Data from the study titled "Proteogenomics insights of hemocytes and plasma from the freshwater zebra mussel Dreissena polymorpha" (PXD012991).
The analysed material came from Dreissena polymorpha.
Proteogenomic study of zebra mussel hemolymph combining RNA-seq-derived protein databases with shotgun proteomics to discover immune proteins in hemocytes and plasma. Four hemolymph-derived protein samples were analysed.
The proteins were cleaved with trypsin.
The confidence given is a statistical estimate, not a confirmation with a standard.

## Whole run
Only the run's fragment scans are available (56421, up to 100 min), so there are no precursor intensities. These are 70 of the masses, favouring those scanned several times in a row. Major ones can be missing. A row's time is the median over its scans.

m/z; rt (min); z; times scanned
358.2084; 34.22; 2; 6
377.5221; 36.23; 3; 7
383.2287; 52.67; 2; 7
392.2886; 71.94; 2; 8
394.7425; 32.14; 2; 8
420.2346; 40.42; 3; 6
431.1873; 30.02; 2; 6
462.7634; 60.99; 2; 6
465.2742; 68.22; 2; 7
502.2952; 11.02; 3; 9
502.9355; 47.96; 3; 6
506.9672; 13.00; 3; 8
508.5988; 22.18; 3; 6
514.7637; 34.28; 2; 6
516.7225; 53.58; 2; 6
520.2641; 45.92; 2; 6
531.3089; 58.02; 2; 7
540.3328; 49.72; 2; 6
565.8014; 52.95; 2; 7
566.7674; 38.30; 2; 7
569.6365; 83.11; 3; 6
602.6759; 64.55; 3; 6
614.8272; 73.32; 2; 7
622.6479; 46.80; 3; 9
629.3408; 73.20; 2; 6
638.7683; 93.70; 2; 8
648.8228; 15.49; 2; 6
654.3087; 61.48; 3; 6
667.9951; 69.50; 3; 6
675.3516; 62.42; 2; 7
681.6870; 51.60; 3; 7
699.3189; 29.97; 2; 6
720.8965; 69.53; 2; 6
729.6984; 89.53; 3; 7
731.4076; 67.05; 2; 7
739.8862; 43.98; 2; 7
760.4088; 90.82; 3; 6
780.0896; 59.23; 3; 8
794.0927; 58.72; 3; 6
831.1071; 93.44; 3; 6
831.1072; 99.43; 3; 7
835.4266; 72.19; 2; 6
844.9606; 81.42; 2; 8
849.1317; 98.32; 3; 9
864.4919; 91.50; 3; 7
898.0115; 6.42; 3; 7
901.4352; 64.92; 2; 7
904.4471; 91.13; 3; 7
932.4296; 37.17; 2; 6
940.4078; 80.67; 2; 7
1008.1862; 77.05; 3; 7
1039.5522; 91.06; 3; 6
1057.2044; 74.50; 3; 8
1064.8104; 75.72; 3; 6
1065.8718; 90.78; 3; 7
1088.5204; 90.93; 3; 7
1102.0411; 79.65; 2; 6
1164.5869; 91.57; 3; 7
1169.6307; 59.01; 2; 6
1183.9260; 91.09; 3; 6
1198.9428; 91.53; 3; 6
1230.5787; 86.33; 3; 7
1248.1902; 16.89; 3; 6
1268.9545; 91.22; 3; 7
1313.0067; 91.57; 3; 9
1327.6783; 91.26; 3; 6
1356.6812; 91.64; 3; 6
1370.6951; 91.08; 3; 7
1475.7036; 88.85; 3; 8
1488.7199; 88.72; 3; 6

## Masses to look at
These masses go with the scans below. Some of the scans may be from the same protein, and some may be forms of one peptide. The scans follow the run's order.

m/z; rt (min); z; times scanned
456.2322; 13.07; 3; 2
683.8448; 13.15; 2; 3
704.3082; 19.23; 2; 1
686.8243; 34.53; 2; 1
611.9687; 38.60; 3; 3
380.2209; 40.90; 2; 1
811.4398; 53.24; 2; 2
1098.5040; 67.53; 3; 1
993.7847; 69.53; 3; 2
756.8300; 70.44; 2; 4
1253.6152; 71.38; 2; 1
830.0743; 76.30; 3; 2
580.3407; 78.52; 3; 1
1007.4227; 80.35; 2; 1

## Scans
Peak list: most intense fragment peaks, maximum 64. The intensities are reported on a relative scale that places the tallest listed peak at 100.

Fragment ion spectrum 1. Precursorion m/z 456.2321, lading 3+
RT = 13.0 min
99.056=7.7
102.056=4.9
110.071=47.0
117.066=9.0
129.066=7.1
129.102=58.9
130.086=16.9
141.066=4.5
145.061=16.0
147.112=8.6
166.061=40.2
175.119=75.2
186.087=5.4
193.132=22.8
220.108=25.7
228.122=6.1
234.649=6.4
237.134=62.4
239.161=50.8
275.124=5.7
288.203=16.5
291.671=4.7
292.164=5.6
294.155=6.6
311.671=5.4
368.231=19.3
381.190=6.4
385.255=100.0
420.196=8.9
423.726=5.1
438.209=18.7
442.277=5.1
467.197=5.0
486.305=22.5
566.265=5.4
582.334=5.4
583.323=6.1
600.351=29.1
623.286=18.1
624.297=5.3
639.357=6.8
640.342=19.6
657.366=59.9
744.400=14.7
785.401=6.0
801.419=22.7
Fragment ions: 110.07 (immonium H) | 117.07 (internal GS-CO) | 145.06 (internal GS) | 175.12 (y1) | 186.09 (internal GQ) | 193.13 (y3²⁺) | 234.65 (y4-H2O²⁺) | 237.13 (b2) | 275.12 (b6-NH3²⁺) | 288.20 (y2) | 291.67 (y5-H2O²⁺) | 292.16 (y5-NH3²⁺) | 294.16 (b3) | 368.23 (y3-NH3) | 381.19 (b4) | 385.26 (y3) | 420.20 (b5-H2O) | 438.21 (b5) | 486.31 (y4) | 566.27 (b6) | 582.33 (y5-H2O) | 583.32 (y5-NH3) | 600.35 (y5) | 623.29 (b7) | 639.36 (y6-H2O) | 640.34 (y6-NH3) | 657.37 (y6) | 744.40 (y7) | 801.42 (y8)
ID: VHGSGQGSGNTPIR
How sure: 99%

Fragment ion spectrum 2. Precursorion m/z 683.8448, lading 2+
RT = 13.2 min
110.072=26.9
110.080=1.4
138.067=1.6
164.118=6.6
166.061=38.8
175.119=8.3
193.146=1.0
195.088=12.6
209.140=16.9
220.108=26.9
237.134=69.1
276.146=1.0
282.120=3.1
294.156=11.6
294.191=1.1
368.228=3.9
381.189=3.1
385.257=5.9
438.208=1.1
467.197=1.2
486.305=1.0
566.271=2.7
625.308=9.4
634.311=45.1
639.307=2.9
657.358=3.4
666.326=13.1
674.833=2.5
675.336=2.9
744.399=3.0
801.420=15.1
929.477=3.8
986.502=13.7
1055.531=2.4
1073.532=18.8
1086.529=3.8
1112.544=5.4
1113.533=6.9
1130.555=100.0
The same neutral mass as scan 1, at another charge and at about the same time. The peaks in common include scan 1's b4, b5, b6, y1, y3, y4, y7 and y8.
Fragment ions: 110.07 (immonium H) | 175.12 (y1) | 195.09 (internal HG) | 209.14 (a2) | 237.13 (b2) | 276.15 (b3-H2O) | 282.12 (internal HGS) | 294.16 (b3) | 368.23 (y3-NH3) | 381.19 (b4) | 385.26 (y3) | 438.21 (b5) | 486.31 (y4) | 566.27 (b6) | 625.31 (y13-H2O²⁺) | 634.31 (y13²⁺) | 674.83 (prec-H2O²⁺) | 675.34 (prec-NH3²⁺) | 744.40 (y7) | 801.42 (y8) | 929.48 (y9) | 986.50 (y10) | 1055.53 (y11-H2O) | 1073.53 (y11) | 1112.54 (y12-H2O) | 1113.53 (y12-NH3) | 1130.56 (y12)
ID: VHGSGQGSGNTPIR
How sure: 99%

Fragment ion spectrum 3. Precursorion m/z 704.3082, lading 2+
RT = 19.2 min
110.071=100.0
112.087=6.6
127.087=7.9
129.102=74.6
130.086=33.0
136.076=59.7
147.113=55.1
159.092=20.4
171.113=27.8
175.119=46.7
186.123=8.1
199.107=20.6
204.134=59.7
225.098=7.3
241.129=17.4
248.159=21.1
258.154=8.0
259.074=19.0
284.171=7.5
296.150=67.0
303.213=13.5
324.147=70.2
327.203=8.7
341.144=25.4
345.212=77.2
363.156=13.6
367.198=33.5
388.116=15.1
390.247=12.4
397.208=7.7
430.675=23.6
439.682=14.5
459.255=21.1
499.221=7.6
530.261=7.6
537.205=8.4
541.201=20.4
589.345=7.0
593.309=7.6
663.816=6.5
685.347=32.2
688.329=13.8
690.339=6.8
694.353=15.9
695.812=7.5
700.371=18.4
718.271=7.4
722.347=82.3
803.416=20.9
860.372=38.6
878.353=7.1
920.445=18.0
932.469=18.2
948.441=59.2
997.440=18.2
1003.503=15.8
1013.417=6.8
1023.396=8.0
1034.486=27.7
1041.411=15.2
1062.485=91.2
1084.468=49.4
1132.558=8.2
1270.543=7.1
Fragment ions: 110.07 (immonium H) | 129.10 (y1-H2O) | 130.09 (y1-NH3) | 136.08 (immonium Y) | 147.11 (y1) | 159.09 (immonium W) | 186.12 (y2-H2O) | 204.13 (y2) | 225.10 (internal SH) | 296.15 (a2) | 324.15 (b2) | 367.20 (y3) | 430.68 (b8-H2O²⁺) | 439.68 (b8²⁺) | 499.22 (y9²⁺) | 530.26 (y4) | 688.33 (y6) | 860.37 (y8) | 878.35 (b8) | 997.44 (y9) | 1013.42 (a9) | 1023.40 (b9-H2O) | 1041.41 (b9) | 1084.47 (y10) | 1270.54 (y11)
ID: HWSHGDGTYYGK
How sure: 99%
Likely co-fragmented peptide: TRYATEPENPTK (2+), giving 248.16 (y2) | 258.15 (b2) | 345.21 (y3) | 459.26 (y4) | 685.35 (y6) | 722.35 (b6) | 948.44 (b8) | 1062.49 (b9)

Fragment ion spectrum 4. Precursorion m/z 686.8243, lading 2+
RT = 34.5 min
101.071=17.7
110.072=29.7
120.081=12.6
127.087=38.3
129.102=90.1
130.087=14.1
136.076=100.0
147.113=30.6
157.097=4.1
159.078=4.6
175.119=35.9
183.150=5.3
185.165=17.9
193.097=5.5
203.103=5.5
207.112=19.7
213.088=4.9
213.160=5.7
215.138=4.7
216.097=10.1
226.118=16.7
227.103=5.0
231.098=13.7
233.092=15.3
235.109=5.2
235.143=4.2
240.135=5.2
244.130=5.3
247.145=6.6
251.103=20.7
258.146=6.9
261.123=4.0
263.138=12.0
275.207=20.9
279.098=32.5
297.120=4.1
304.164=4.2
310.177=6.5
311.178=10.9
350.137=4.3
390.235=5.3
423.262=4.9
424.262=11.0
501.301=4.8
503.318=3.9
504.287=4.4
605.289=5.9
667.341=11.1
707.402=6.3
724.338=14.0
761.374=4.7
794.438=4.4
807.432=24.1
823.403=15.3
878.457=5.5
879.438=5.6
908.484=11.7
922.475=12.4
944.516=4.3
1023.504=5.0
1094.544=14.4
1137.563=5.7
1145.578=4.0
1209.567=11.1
Fragment ions: 120.08 (immonium F) | 129.10 (y1-H2O) | 130.09 (y1-NH3) | 136.08 (immonium Y) | 147.11 (y1) | 251.10 (a2) | 275.21 (y2) | 279.10 (b2) | 350.14 (b3) | 390.24 (y3) | 503.32 (y4) | 605.29 (y11²⁺) | 707.40 (y6) | 794.44 (y7) | 908.48 (y8) | 1023.50 (y9) | 1094.54 (y10) | 1209.57 (y11)
ID: YDADNSGFLDKK
How sure: 99%

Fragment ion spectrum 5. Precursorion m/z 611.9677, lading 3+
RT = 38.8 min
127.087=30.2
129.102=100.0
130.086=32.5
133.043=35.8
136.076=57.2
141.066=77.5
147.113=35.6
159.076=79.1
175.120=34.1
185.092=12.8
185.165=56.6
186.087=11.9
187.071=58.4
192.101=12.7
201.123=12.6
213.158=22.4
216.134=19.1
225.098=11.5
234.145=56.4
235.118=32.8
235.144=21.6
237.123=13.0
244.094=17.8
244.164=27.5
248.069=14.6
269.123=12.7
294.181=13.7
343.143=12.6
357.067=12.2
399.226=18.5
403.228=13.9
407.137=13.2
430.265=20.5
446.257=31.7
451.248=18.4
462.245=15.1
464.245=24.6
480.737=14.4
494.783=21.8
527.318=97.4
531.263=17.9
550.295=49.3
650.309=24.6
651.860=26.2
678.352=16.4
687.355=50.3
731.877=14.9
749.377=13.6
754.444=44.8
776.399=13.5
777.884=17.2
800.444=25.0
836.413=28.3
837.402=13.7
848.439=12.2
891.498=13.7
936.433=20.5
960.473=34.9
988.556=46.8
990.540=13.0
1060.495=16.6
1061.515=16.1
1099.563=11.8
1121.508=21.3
Fragment ions: 129.10 (y1-H2O) | 130.09 (y1-NH3) | 133.04 (immonium C(cam)) | 147.11 (y1) | 159.08 (a2) | 186.09 (internal GGA) | 187.07 (b2) | 216.13 (y2-H2O) | 234.15 (y2) | 244.09 (b3) | 294.18 (internal PPV) | 430.27 (y4) | 446.26 (y9²⁺) | 462.25 (internal LNPH) | 494.78 (y10²⁺) | 527.32 (y5) | 651.86 (y13²⁺) | 731.88 (y14²⁺) | 754.44 (y8) | 891.50 (y9) | 988.56 (y10)
ID: GEGGAC[+57.0215]SLNPHGGLPPVSK
How sure: 99%

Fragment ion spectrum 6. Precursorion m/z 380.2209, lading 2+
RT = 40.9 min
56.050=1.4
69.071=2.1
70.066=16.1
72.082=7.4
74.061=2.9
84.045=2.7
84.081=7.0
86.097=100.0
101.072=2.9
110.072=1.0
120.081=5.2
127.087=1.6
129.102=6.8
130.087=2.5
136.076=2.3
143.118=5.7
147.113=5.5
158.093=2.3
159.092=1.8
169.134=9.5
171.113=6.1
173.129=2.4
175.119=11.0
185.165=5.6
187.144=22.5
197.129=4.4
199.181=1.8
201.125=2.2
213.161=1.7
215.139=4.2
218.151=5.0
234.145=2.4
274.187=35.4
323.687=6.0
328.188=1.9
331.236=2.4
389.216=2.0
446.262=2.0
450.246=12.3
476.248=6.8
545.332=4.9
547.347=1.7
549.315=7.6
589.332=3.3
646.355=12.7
Fragment ions: 72.08 (immonium V) | 86.10 (immonium L/I) | 143.12 (a2) | 158.09 (y1-NH3) | 171.11 (b2) | 173.13 (internal LS-CO) | 175.12 (y1) | 201.13 (internal LS) | 274.19 (y2) | 389.22 (y3) | 476.25 (y4) | 589.33 (y5) | 646.36 (y6)
ID: LGLSDVR
How sure: 99%

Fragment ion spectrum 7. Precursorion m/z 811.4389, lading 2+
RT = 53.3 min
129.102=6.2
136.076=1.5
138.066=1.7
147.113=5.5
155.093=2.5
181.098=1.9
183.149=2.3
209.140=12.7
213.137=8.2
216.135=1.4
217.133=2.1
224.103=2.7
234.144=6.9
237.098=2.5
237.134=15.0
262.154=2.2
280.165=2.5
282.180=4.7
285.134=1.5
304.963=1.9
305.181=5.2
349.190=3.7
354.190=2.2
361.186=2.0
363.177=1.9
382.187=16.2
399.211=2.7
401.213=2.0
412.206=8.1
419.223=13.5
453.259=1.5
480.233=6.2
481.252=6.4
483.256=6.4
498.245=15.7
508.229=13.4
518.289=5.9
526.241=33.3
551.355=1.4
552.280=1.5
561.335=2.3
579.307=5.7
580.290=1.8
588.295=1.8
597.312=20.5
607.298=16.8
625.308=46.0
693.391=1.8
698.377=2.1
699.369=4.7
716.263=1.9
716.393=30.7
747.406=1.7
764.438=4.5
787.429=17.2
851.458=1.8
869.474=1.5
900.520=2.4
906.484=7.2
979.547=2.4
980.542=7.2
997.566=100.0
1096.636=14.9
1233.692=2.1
Fragment ions: 129.10 (y1-H2O) | 147.11 (y1) | 209.14 (internal HV-CO) | 216.14 (y2-H2O) | 224.10 (b3-H2O) | 234.14 (y2) | 237.13 (internal HV) | 282.18 (internal PIA) | 285.13 (internal FH) | 305.18 (y3) | 382.19 (internal PFH) | 401.21 (y4-H2O) | 419.22 (y4) | 481.25 (internal PFHV) | 483.26 (internal PTVNA) | 498.25 (a5) | 508.23 (b5-H2O) | 518.29 (y5) | 526.24 (b5) | 597.31 (a6) | 607.30 (b6-H2O) | 625.31 (b6) | 698.38 (y7-H2O) | 699.37 (y7-NH3) | 716.39 (y7) | 787.43 (y8) | 900.52 (y9) | 906.48 (b9) | 979.55 (y10-H2O) | 980.54 (y10-NH3) | 997.57 (y10) | 1096.64 (y11) | 1233.69 (y12)
ID: GSPFHVPIAPTVNASK
How sure: 75%

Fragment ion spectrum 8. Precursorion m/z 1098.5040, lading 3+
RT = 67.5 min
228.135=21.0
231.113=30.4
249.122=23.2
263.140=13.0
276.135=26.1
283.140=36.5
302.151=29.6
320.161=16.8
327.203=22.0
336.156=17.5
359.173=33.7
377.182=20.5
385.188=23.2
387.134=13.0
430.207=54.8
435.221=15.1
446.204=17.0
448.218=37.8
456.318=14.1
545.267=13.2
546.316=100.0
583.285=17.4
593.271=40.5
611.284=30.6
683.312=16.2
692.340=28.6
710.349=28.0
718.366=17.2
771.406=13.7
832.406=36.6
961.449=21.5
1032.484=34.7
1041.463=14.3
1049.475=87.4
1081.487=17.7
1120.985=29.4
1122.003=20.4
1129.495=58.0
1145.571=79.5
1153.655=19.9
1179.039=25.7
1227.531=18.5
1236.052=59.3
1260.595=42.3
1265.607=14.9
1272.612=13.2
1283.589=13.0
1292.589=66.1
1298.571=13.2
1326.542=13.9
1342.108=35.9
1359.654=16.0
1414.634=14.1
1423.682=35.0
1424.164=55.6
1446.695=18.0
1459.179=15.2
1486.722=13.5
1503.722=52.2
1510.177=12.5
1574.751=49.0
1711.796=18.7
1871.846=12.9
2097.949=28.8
Fragment ions: 228.14 (internal IN) | 231.11 (internal FT-H2O) | 249.12 (internal FT) | 263.14 (internal YV) | 276.14 (b3) | 302.15 (internal AFT-H2O) | 320.16 (internal AFT) | 327.20 (internal VIN) | 336.16 (internal TAY) | 359.17 (b4-H2O) | 377.18 (b4) | 387.13 (internal C[+57.0215]PE) | 430.21 (b5-H2O) | 435.22 (internal TAYV) | 448.22 (b5) | 546.32 (y4) | 583.29 (a6) | 593.27 (b6-H2O) | 611.28 (b6) | 692.34 (b7-H2O) | 710.35 (b7) | 718.37 (y6) | 832.41 (y7) | 961.45 (y8) | 1032.48 (y9) | 1049.48 (y19²⁺) | 1120.99 (y20-NH3²⁺) | 1129.50 (y20²⁺) | 1145.57 (y10) | 1179.04 (y21²⁺) | 1227.53 (y22-NH3²⁺) | 1236.05 (y22²⁺) | 1260.60 (y11) | 1283.59 (y23-H2O²⁺) | 1292.59 (y23²⁺) | 1342.11 (y24²⁺) | 1359.65 (y12) | 1414.63 (y25-H2O²⁺) | 1446.70 (y13) | 1459.18 (y26²⁺) | 1503.72 (y14) | 1574.75 (y15) | 1711.80 (y16) | 1871.85 (y17) | 2097.95 (y19)
ID: GAFTAYVINVC[+57.0215]PEC[+57.0215]HAGSVDLAENGDGRWK
How sure: 99%

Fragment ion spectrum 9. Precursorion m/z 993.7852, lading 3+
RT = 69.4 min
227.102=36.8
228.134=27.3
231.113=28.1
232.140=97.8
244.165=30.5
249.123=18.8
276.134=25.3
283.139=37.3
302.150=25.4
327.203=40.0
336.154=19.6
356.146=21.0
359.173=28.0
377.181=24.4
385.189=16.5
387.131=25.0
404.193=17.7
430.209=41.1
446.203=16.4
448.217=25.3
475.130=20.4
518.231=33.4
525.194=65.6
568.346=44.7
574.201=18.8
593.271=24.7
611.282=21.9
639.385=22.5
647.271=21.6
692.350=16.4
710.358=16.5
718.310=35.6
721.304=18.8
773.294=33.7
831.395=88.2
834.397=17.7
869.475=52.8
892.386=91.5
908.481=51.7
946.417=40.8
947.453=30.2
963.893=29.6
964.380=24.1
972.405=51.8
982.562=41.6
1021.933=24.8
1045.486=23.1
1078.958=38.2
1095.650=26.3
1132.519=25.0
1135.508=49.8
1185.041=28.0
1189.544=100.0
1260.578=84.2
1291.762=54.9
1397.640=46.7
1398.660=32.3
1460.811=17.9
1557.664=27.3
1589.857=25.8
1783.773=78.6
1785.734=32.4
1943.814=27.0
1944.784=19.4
Against scan 8, this peptide measures about 314.16 Da lighter. The peaks in common include that scan's b3, b4, b5, b6 and b7. Shifted by that mass: scan 8's y10 to 831.40 (y8 here), y11 to 946.42 (y9 here), y12 to 1045.49 (y10 here), y13 to 1132.52 (y11 here), y14 to 1189.54 (y12 here).
Fragment ions: 227.10 (internal PE) | 228.13 (internal IN) | 231.11 (internal FT-H2O) | 232.14 (y2) | 249.12 (internal FT) | 276.13 (b3) | 327.20 (internal VIN) | 336.15 (internal TAY) | 359.17 (b4-H2O) | 377.18 (b4) | 387.13 (internal C[+57.0215]PE) | 404.19 (y4) | 430.21 (b5-H2O) | 448.22 (b5) | 518.23 (y5) | 593.27 (b6-H2O) | 611.28 (b6) | 647.27 (y6) | 692.35 (b7-H2O) | 710.36 (b7) | 718.31 (y7) | 831.40 (y8) | 892.39 (y17²⁺) | 946.42 (y9) | 963.89 (y18-NH3²⁺) | 972.41 (y18²⁺) | 1021.93 (y19²⁺) | 1045.49 (y10) | 1078.96 (y20²⁺) | 1132.52 (y11) | 1135.51 (y21²⁺) | 1185.04 (y22²⁺) | 1189.54 (y12) | 1260.58 (y13) | 1397.64 (y14) | 1557.66 (y15) | 1783.77 (y17) | 1943.81 (y18)
ID: GAFTAYVINVC[+57.0215]PEC[+57.0215]HAGSVDLAENGDGR
How sure: 99%

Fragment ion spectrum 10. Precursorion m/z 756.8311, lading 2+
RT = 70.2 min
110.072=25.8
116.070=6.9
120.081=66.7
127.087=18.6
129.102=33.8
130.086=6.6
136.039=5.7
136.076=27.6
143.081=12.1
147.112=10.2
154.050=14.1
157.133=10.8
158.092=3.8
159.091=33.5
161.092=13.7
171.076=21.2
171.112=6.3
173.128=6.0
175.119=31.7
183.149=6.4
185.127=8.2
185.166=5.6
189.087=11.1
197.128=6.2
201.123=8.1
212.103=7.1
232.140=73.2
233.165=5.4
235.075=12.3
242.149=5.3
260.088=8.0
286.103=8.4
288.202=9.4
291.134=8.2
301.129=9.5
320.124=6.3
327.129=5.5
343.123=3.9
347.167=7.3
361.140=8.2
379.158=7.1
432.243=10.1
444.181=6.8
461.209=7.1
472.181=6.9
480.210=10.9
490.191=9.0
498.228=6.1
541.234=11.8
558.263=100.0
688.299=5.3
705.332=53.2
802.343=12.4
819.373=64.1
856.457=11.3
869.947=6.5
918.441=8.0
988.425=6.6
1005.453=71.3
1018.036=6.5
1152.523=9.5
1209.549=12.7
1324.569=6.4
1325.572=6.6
Fragment ions: 120.08 (immonium F) | 158.09 (y1-NH3) | 159.09 (immonium W) | 161.09 (a2) | 171.08 (b2-H2O) | 175.12 (y1) | 189.09 (b2) | 212.10 (internal PN) | 232.14 (y2) | 260.09 (internal SDG) | 286.10 (b3-H2O) | 301.13 (internal WN) | 320.12 (internal DGF) | 327.13 (internal PND) | 343.12 (b4-H2O) | 347.17 (y3) | 444.18 (y4-NH3) | 461.21 (y4) | 490.19 (b5-H2O) | 541.23 (y5-NH3) | 558.26 (y5) | 688.30 (y6-NH3) | 705.33 (y6) | 802.34 (y7-NH3) | 819.37 (y7) | 988.43 (y8-NH3) | 1005.45 (y8) | 1152.52 (y9) | 1209.55 (y10) | 1324.57 (y11) | 1325.57 (y11 iso1)
ID: TSDGFWNFPNDGR
How sure: 99%

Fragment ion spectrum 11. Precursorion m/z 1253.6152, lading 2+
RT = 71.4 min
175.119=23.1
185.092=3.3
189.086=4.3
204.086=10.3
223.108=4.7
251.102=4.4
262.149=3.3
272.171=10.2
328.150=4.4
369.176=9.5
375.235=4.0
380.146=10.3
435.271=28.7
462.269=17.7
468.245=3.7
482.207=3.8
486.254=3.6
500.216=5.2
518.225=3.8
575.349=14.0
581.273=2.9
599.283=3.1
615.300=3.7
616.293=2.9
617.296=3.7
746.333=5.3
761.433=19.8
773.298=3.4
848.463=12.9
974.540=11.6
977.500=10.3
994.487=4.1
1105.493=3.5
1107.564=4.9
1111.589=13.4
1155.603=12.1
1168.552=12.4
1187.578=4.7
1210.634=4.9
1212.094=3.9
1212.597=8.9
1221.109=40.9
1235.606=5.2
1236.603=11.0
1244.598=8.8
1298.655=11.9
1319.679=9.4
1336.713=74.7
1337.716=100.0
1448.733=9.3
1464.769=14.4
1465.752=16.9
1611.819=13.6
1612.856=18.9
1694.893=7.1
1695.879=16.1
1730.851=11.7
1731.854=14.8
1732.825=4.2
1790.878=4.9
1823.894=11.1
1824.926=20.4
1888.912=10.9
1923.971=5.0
Fragment ions: 175.12 (y1) | 262.15 (y2) | 375.24 (y3) | 462.27 (y4) | 486.25 (internal PSTTV) | 500.22 (b5-H2O) | 518.23 (b5) | 575.35 (y5) | 599.28 (b6-H2O) | 615.30 (internal PSTTVE) | 617.30 (b6) | 746.33 (b7) | 761.43 (y6) | 974.54 (y8) | 994.49 (y16²⁺) | 1105.49 (b10-CH4SO) | 1111.59 (y9) | 1187.58 (y20²⁺) | 1244.60 (prec-NH3²⁺) | 1319.68 (y11-NH3) | 1336.71 (y11) | 1337.72 (y11 iso1) | 1448.73 (y12-NH3) | 1465.75 (y12) | 1888.91 (y15) | 1923.97 (y16-CH4SO)
ID: MPSTTVEM[+15.9949]FQ[+0.9840]PQHNVWLSLSR picked at isotope +1
How sure: 60%
Runners-up: MPSTTVEM[+15.9949]FQPQHNVWLSLSR picked at isotope +2 (prob. 20%); MPSTTVEM[+15.9949]FQPQ[+0.9840]HNVWLSLSR picked at isotope +1 (prob. 15%)
The 1 Da shift has two readings: isotope or deamidation.

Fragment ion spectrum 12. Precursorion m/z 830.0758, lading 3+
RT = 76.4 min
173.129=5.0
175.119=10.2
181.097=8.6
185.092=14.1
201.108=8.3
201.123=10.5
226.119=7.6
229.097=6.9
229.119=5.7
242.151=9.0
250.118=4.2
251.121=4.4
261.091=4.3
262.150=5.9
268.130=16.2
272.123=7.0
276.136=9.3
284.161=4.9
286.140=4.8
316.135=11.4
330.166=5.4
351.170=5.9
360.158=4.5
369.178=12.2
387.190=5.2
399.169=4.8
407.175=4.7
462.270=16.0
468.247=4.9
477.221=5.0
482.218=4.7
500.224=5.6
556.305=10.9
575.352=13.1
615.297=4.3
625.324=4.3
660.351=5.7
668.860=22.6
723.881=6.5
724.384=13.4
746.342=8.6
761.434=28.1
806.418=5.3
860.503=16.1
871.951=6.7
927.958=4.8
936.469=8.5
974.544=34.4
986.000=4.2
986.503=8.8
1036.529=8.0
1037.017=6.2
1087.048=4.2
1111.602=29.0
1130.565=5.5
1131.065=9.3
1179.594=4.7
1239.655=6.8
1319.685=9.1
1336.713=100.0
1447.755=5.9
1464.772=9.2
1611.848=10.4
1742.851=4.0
Fragment ions: 173.13 (internal TV-CO) | 175.12 (y1) | 185.09 (internal PS) | 201.11 (a2) | 201.12 (internal TV) | 226.12 (internal QP) | 229.10 (b2) | 229.12 (internal VE) | 261.09 (internal EM) | 262.15 (y2) | 268.13 (internal PST-H2O) | 276.14 (internal FQ) | 286.14 (internal PST) | 316.14 (b3) | 330.17 (internal TVE) | 360.16 (internal VEM) | 387.19 (internal PSTT) | 399.17 (b4-H2O) | 407.18 (internal MFQ) | 462.27 (y4) | 477.22 (internal PQHN) | 500.22 (b5-H2O) | 556.31 (y9²⁺) | 575.35 (y5) | 615.30 (internal PSTTVE) | 660.35 (y11-NH3²⁺) | 668.86 (y11²⁺) | 723.88 (y12-H2O²⁺) | 724.38 (y12-NH3²⁺) | 746.34 (b7) | 761.43 (y6) | 806.42 (y13²⁺) | 860.50 (y7) | 871.95 (y14²⁺) | 927.96 (y15-NH3²⁺) | 936.47 (y15²⁺) | 974.54 (y8) | 986.00 (y16²⁺) | 986.50 (y16²⁺ iso1) | 1036.53 (y17²⁺) | 1087.05 (y18²⁺) | 1111.60 (y9) | 1130.57 (y19²⁺) | 1131.07 (y19²⁺ iso1) | 1239.66 (y10) | 1319.69 (y11-NH3) | 1336.71 (y11) | 1447.76 (y12-NH3) | 1464.77 (y12) | 1611.85 (y13)
ID: MPSTTVEMFQPQHNVWLSLSR
How sure: 99%

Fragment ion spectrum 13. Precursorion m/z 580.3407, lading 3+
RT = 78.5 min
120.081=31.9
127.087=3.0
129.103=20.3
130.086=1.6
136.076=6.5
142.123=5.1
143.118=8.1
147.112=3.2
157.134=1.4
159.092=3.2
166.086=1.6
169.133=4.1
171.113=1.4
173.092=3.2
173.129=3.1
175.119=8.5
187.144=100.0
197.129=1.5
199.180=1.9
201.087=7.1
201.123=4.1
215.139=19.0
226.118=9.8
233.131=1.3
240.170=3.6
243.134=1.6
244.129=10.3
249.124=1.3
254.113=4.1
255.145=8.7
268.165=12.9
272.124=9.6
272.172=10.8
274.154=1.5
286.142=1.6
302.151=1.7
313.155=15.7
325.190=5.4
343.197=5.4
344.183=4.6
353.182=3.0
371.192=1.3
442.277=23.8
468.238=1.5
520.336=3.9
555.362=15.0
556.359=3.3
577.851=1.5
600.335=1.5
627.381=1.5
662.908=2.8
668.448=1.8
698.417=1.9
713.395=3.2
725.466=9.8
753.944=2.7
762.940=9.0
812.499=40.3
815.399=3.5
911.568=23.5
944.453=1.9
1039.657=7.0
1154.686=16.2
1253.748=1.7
Fragment ions: 143.12 (internal AV-CO) | 171.11 (internal AV) | 173.09 (internal EA-CO) | 175.12 (y1) | 187.14 (a2) | 197.13 (b2-H2O) | 201.09 (internal EA) | 215.14 (b2) | 243.13 (internal IE) | 244.13 (internal DK) | 254.11 (internal EAA-H2O) | 255.15 (y2-NH3) | 268.17 (internal GLP) | 272.12 (internal EAA) | 272.17 (y2) | 286.14 (internal AVD) | 343.20 (internal VDK) | 344.18 (b3) | 371.19 (internal EAAV) | 442.28 (y4) | 468.24 (b5-H2O) | 520.34 (y10²⁺) | 555.36 (y5) | 577.85 (y11²⁺) | 627.38 (y12²⁺) | 662.91 (y13²⁺) | 668.45 (y6) | 698.42 (y14²⁺) | 725.47 (y7) | 753.94 (y15-H2O²⁺) | 762.94 (y15²⁺) | 812.50 (y8) | 911.57 (y9) | 1039.66 (y10) | 1154.69 (y11) | 1253.75 (y12)
ID: TIEAAVDKVSGLLGLPR
How sure: 99%

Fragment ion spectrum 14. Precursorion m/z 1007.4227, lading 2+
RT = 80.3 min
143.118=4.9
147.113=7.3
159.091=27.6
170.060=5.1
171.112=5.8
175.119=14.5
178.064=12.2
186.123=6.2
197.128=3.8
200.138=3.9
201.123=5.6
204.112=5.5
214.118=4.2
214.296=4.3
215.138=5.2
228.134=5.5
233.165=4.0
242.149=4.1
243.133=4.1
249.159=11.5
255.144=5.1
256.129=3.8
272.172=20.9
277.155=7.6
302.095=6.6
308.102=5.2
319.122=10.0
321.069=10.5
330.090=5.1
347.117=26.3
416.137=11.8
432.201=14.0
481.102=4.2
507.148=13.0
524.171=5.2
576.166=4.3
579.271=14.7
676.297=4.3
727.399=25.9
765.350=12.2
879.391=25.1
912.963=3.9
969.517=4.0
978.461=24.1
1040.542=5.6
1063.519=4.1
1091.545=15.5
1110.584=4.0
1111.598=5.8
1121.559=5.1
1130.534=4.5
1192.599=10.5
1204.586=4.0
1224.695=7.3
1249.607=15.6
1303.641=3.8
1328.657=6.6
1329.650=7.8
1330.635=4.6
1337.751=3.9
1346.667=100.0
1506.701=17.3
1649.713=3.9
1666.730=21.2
Fragment ions: 159.09 (immonium W) | 175.12 (y1) | 186.12 (internal VN-CO) | 197.13 (internal TI-H2O) | 214.12 (internal VN) | 215.14 (internal TI) | 255.14 (y2-NH3) | 256.13 (internal PGT) | 272.17 (y2) | 319.12 (a2) | 321.07 (internal C[+57.0215]C[+57.0215]) | 347.12 (b2) | 432.20 (y3) | 481.10 (internal C[+57.0215]C[+57.0215]C[+57.0215]) | 507.15 (b3) | 579.27 (y4) | 765.35 (y5) | 879.39 (y6) | 978.46 (y7) | 1091.55 (y8) | 1192.60 (y9) | 1249.61 (y10) | 1328.66 (y11-H2O) | 1329.65 (y11-NH3) | 1346.67 (y11) | 1506.70 (y12) | 1649.71 (y13-NH3) | 1666.73 (y13)
ID: WC[+57.0215]C[+57.0215]C[+57.0215]PGTIVNWFC[+57.0215]PR picked at isotope +1
How sure: 99%

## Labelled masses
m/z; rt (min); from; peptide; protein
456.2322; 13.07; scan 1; VHGSGQGSGNTPIR; Uncharacterized protein (A0A9D4H414)
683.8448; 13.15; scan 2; VHGSGQGSGNTPIR; Uncharacterized protein (A0A9D4H414)
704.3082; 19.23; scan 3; HWSHGDGTYYGK; Uncharacterized protein (A0A9D4H414)
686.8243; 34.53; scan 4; YDADNSGFLDKK; EF-hand domain-containing protein (A0A9D4R020)
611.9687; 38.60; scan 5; GEGGAC[+57.0215]SLNPHGGLPPVSK; Uncharacterized protein (A0A9D4H414)
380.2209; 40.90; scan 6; LGLSDVR; TLDc domain-containing protein (A0A9D4JNY0)
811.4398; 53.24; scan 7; GSPFHVPIAPTVNASK (uncertain); -
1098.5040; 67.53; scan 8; GAFTAYVINVC[+57.0215]PEC[+57.0215]HAGSVDLAENGDGRWK; Uncharacterized protein (A0A9D4H414)
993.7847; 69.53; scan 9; GAFTAYVINVC[+57.0215]PEC[+57.0215]HAGSVDLAENGDGR; Uncharacterized protein (A0A9D4H414)
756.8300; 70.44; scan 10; TSDGFWNFPNDGR; Uncharacterized protein (A0A9D4H414)
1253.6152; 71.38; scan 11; MPSTTVEM[+15.9949]FQ[+0.9840]PQHNVWLSLSR picked at isotope +1 (uncertain); Uncharacterized protein (A0A9D4H414)
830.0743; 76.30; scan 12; MPSTTVEMFQPQHNVWLSLSR; Uncharacterized protein (A0A9D4H414)
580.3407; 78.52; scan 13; TIEAAVDKVSGLLGLPR; a variant or close relative of TLDc domain-containing protein (A0A9D4JNY0)
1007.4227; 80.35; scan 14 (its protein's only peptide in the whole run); WC[+57.0215]C[+57.0215]C[+57.0215]PGTIVNWFC[+57.0215]PR picked at isotope +1; Uncharacterized protein (A0A9D4IRL3) (rests on one peptide)

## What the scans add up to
- Scans 1, 2, 3, 5, 8, 9, 10, 11 and 12: 7 peptides of Uncharacterized protein (DPMN_131114, A0A9D4H414). These scans cover residues 30-60, 85-128 and 164-197 of its 248 residues.
- Scans 6 and 13: 2 peptides of TLDc domain-containing protein (DPMN_118903, A0A9D4JNY0) or of its close relatives.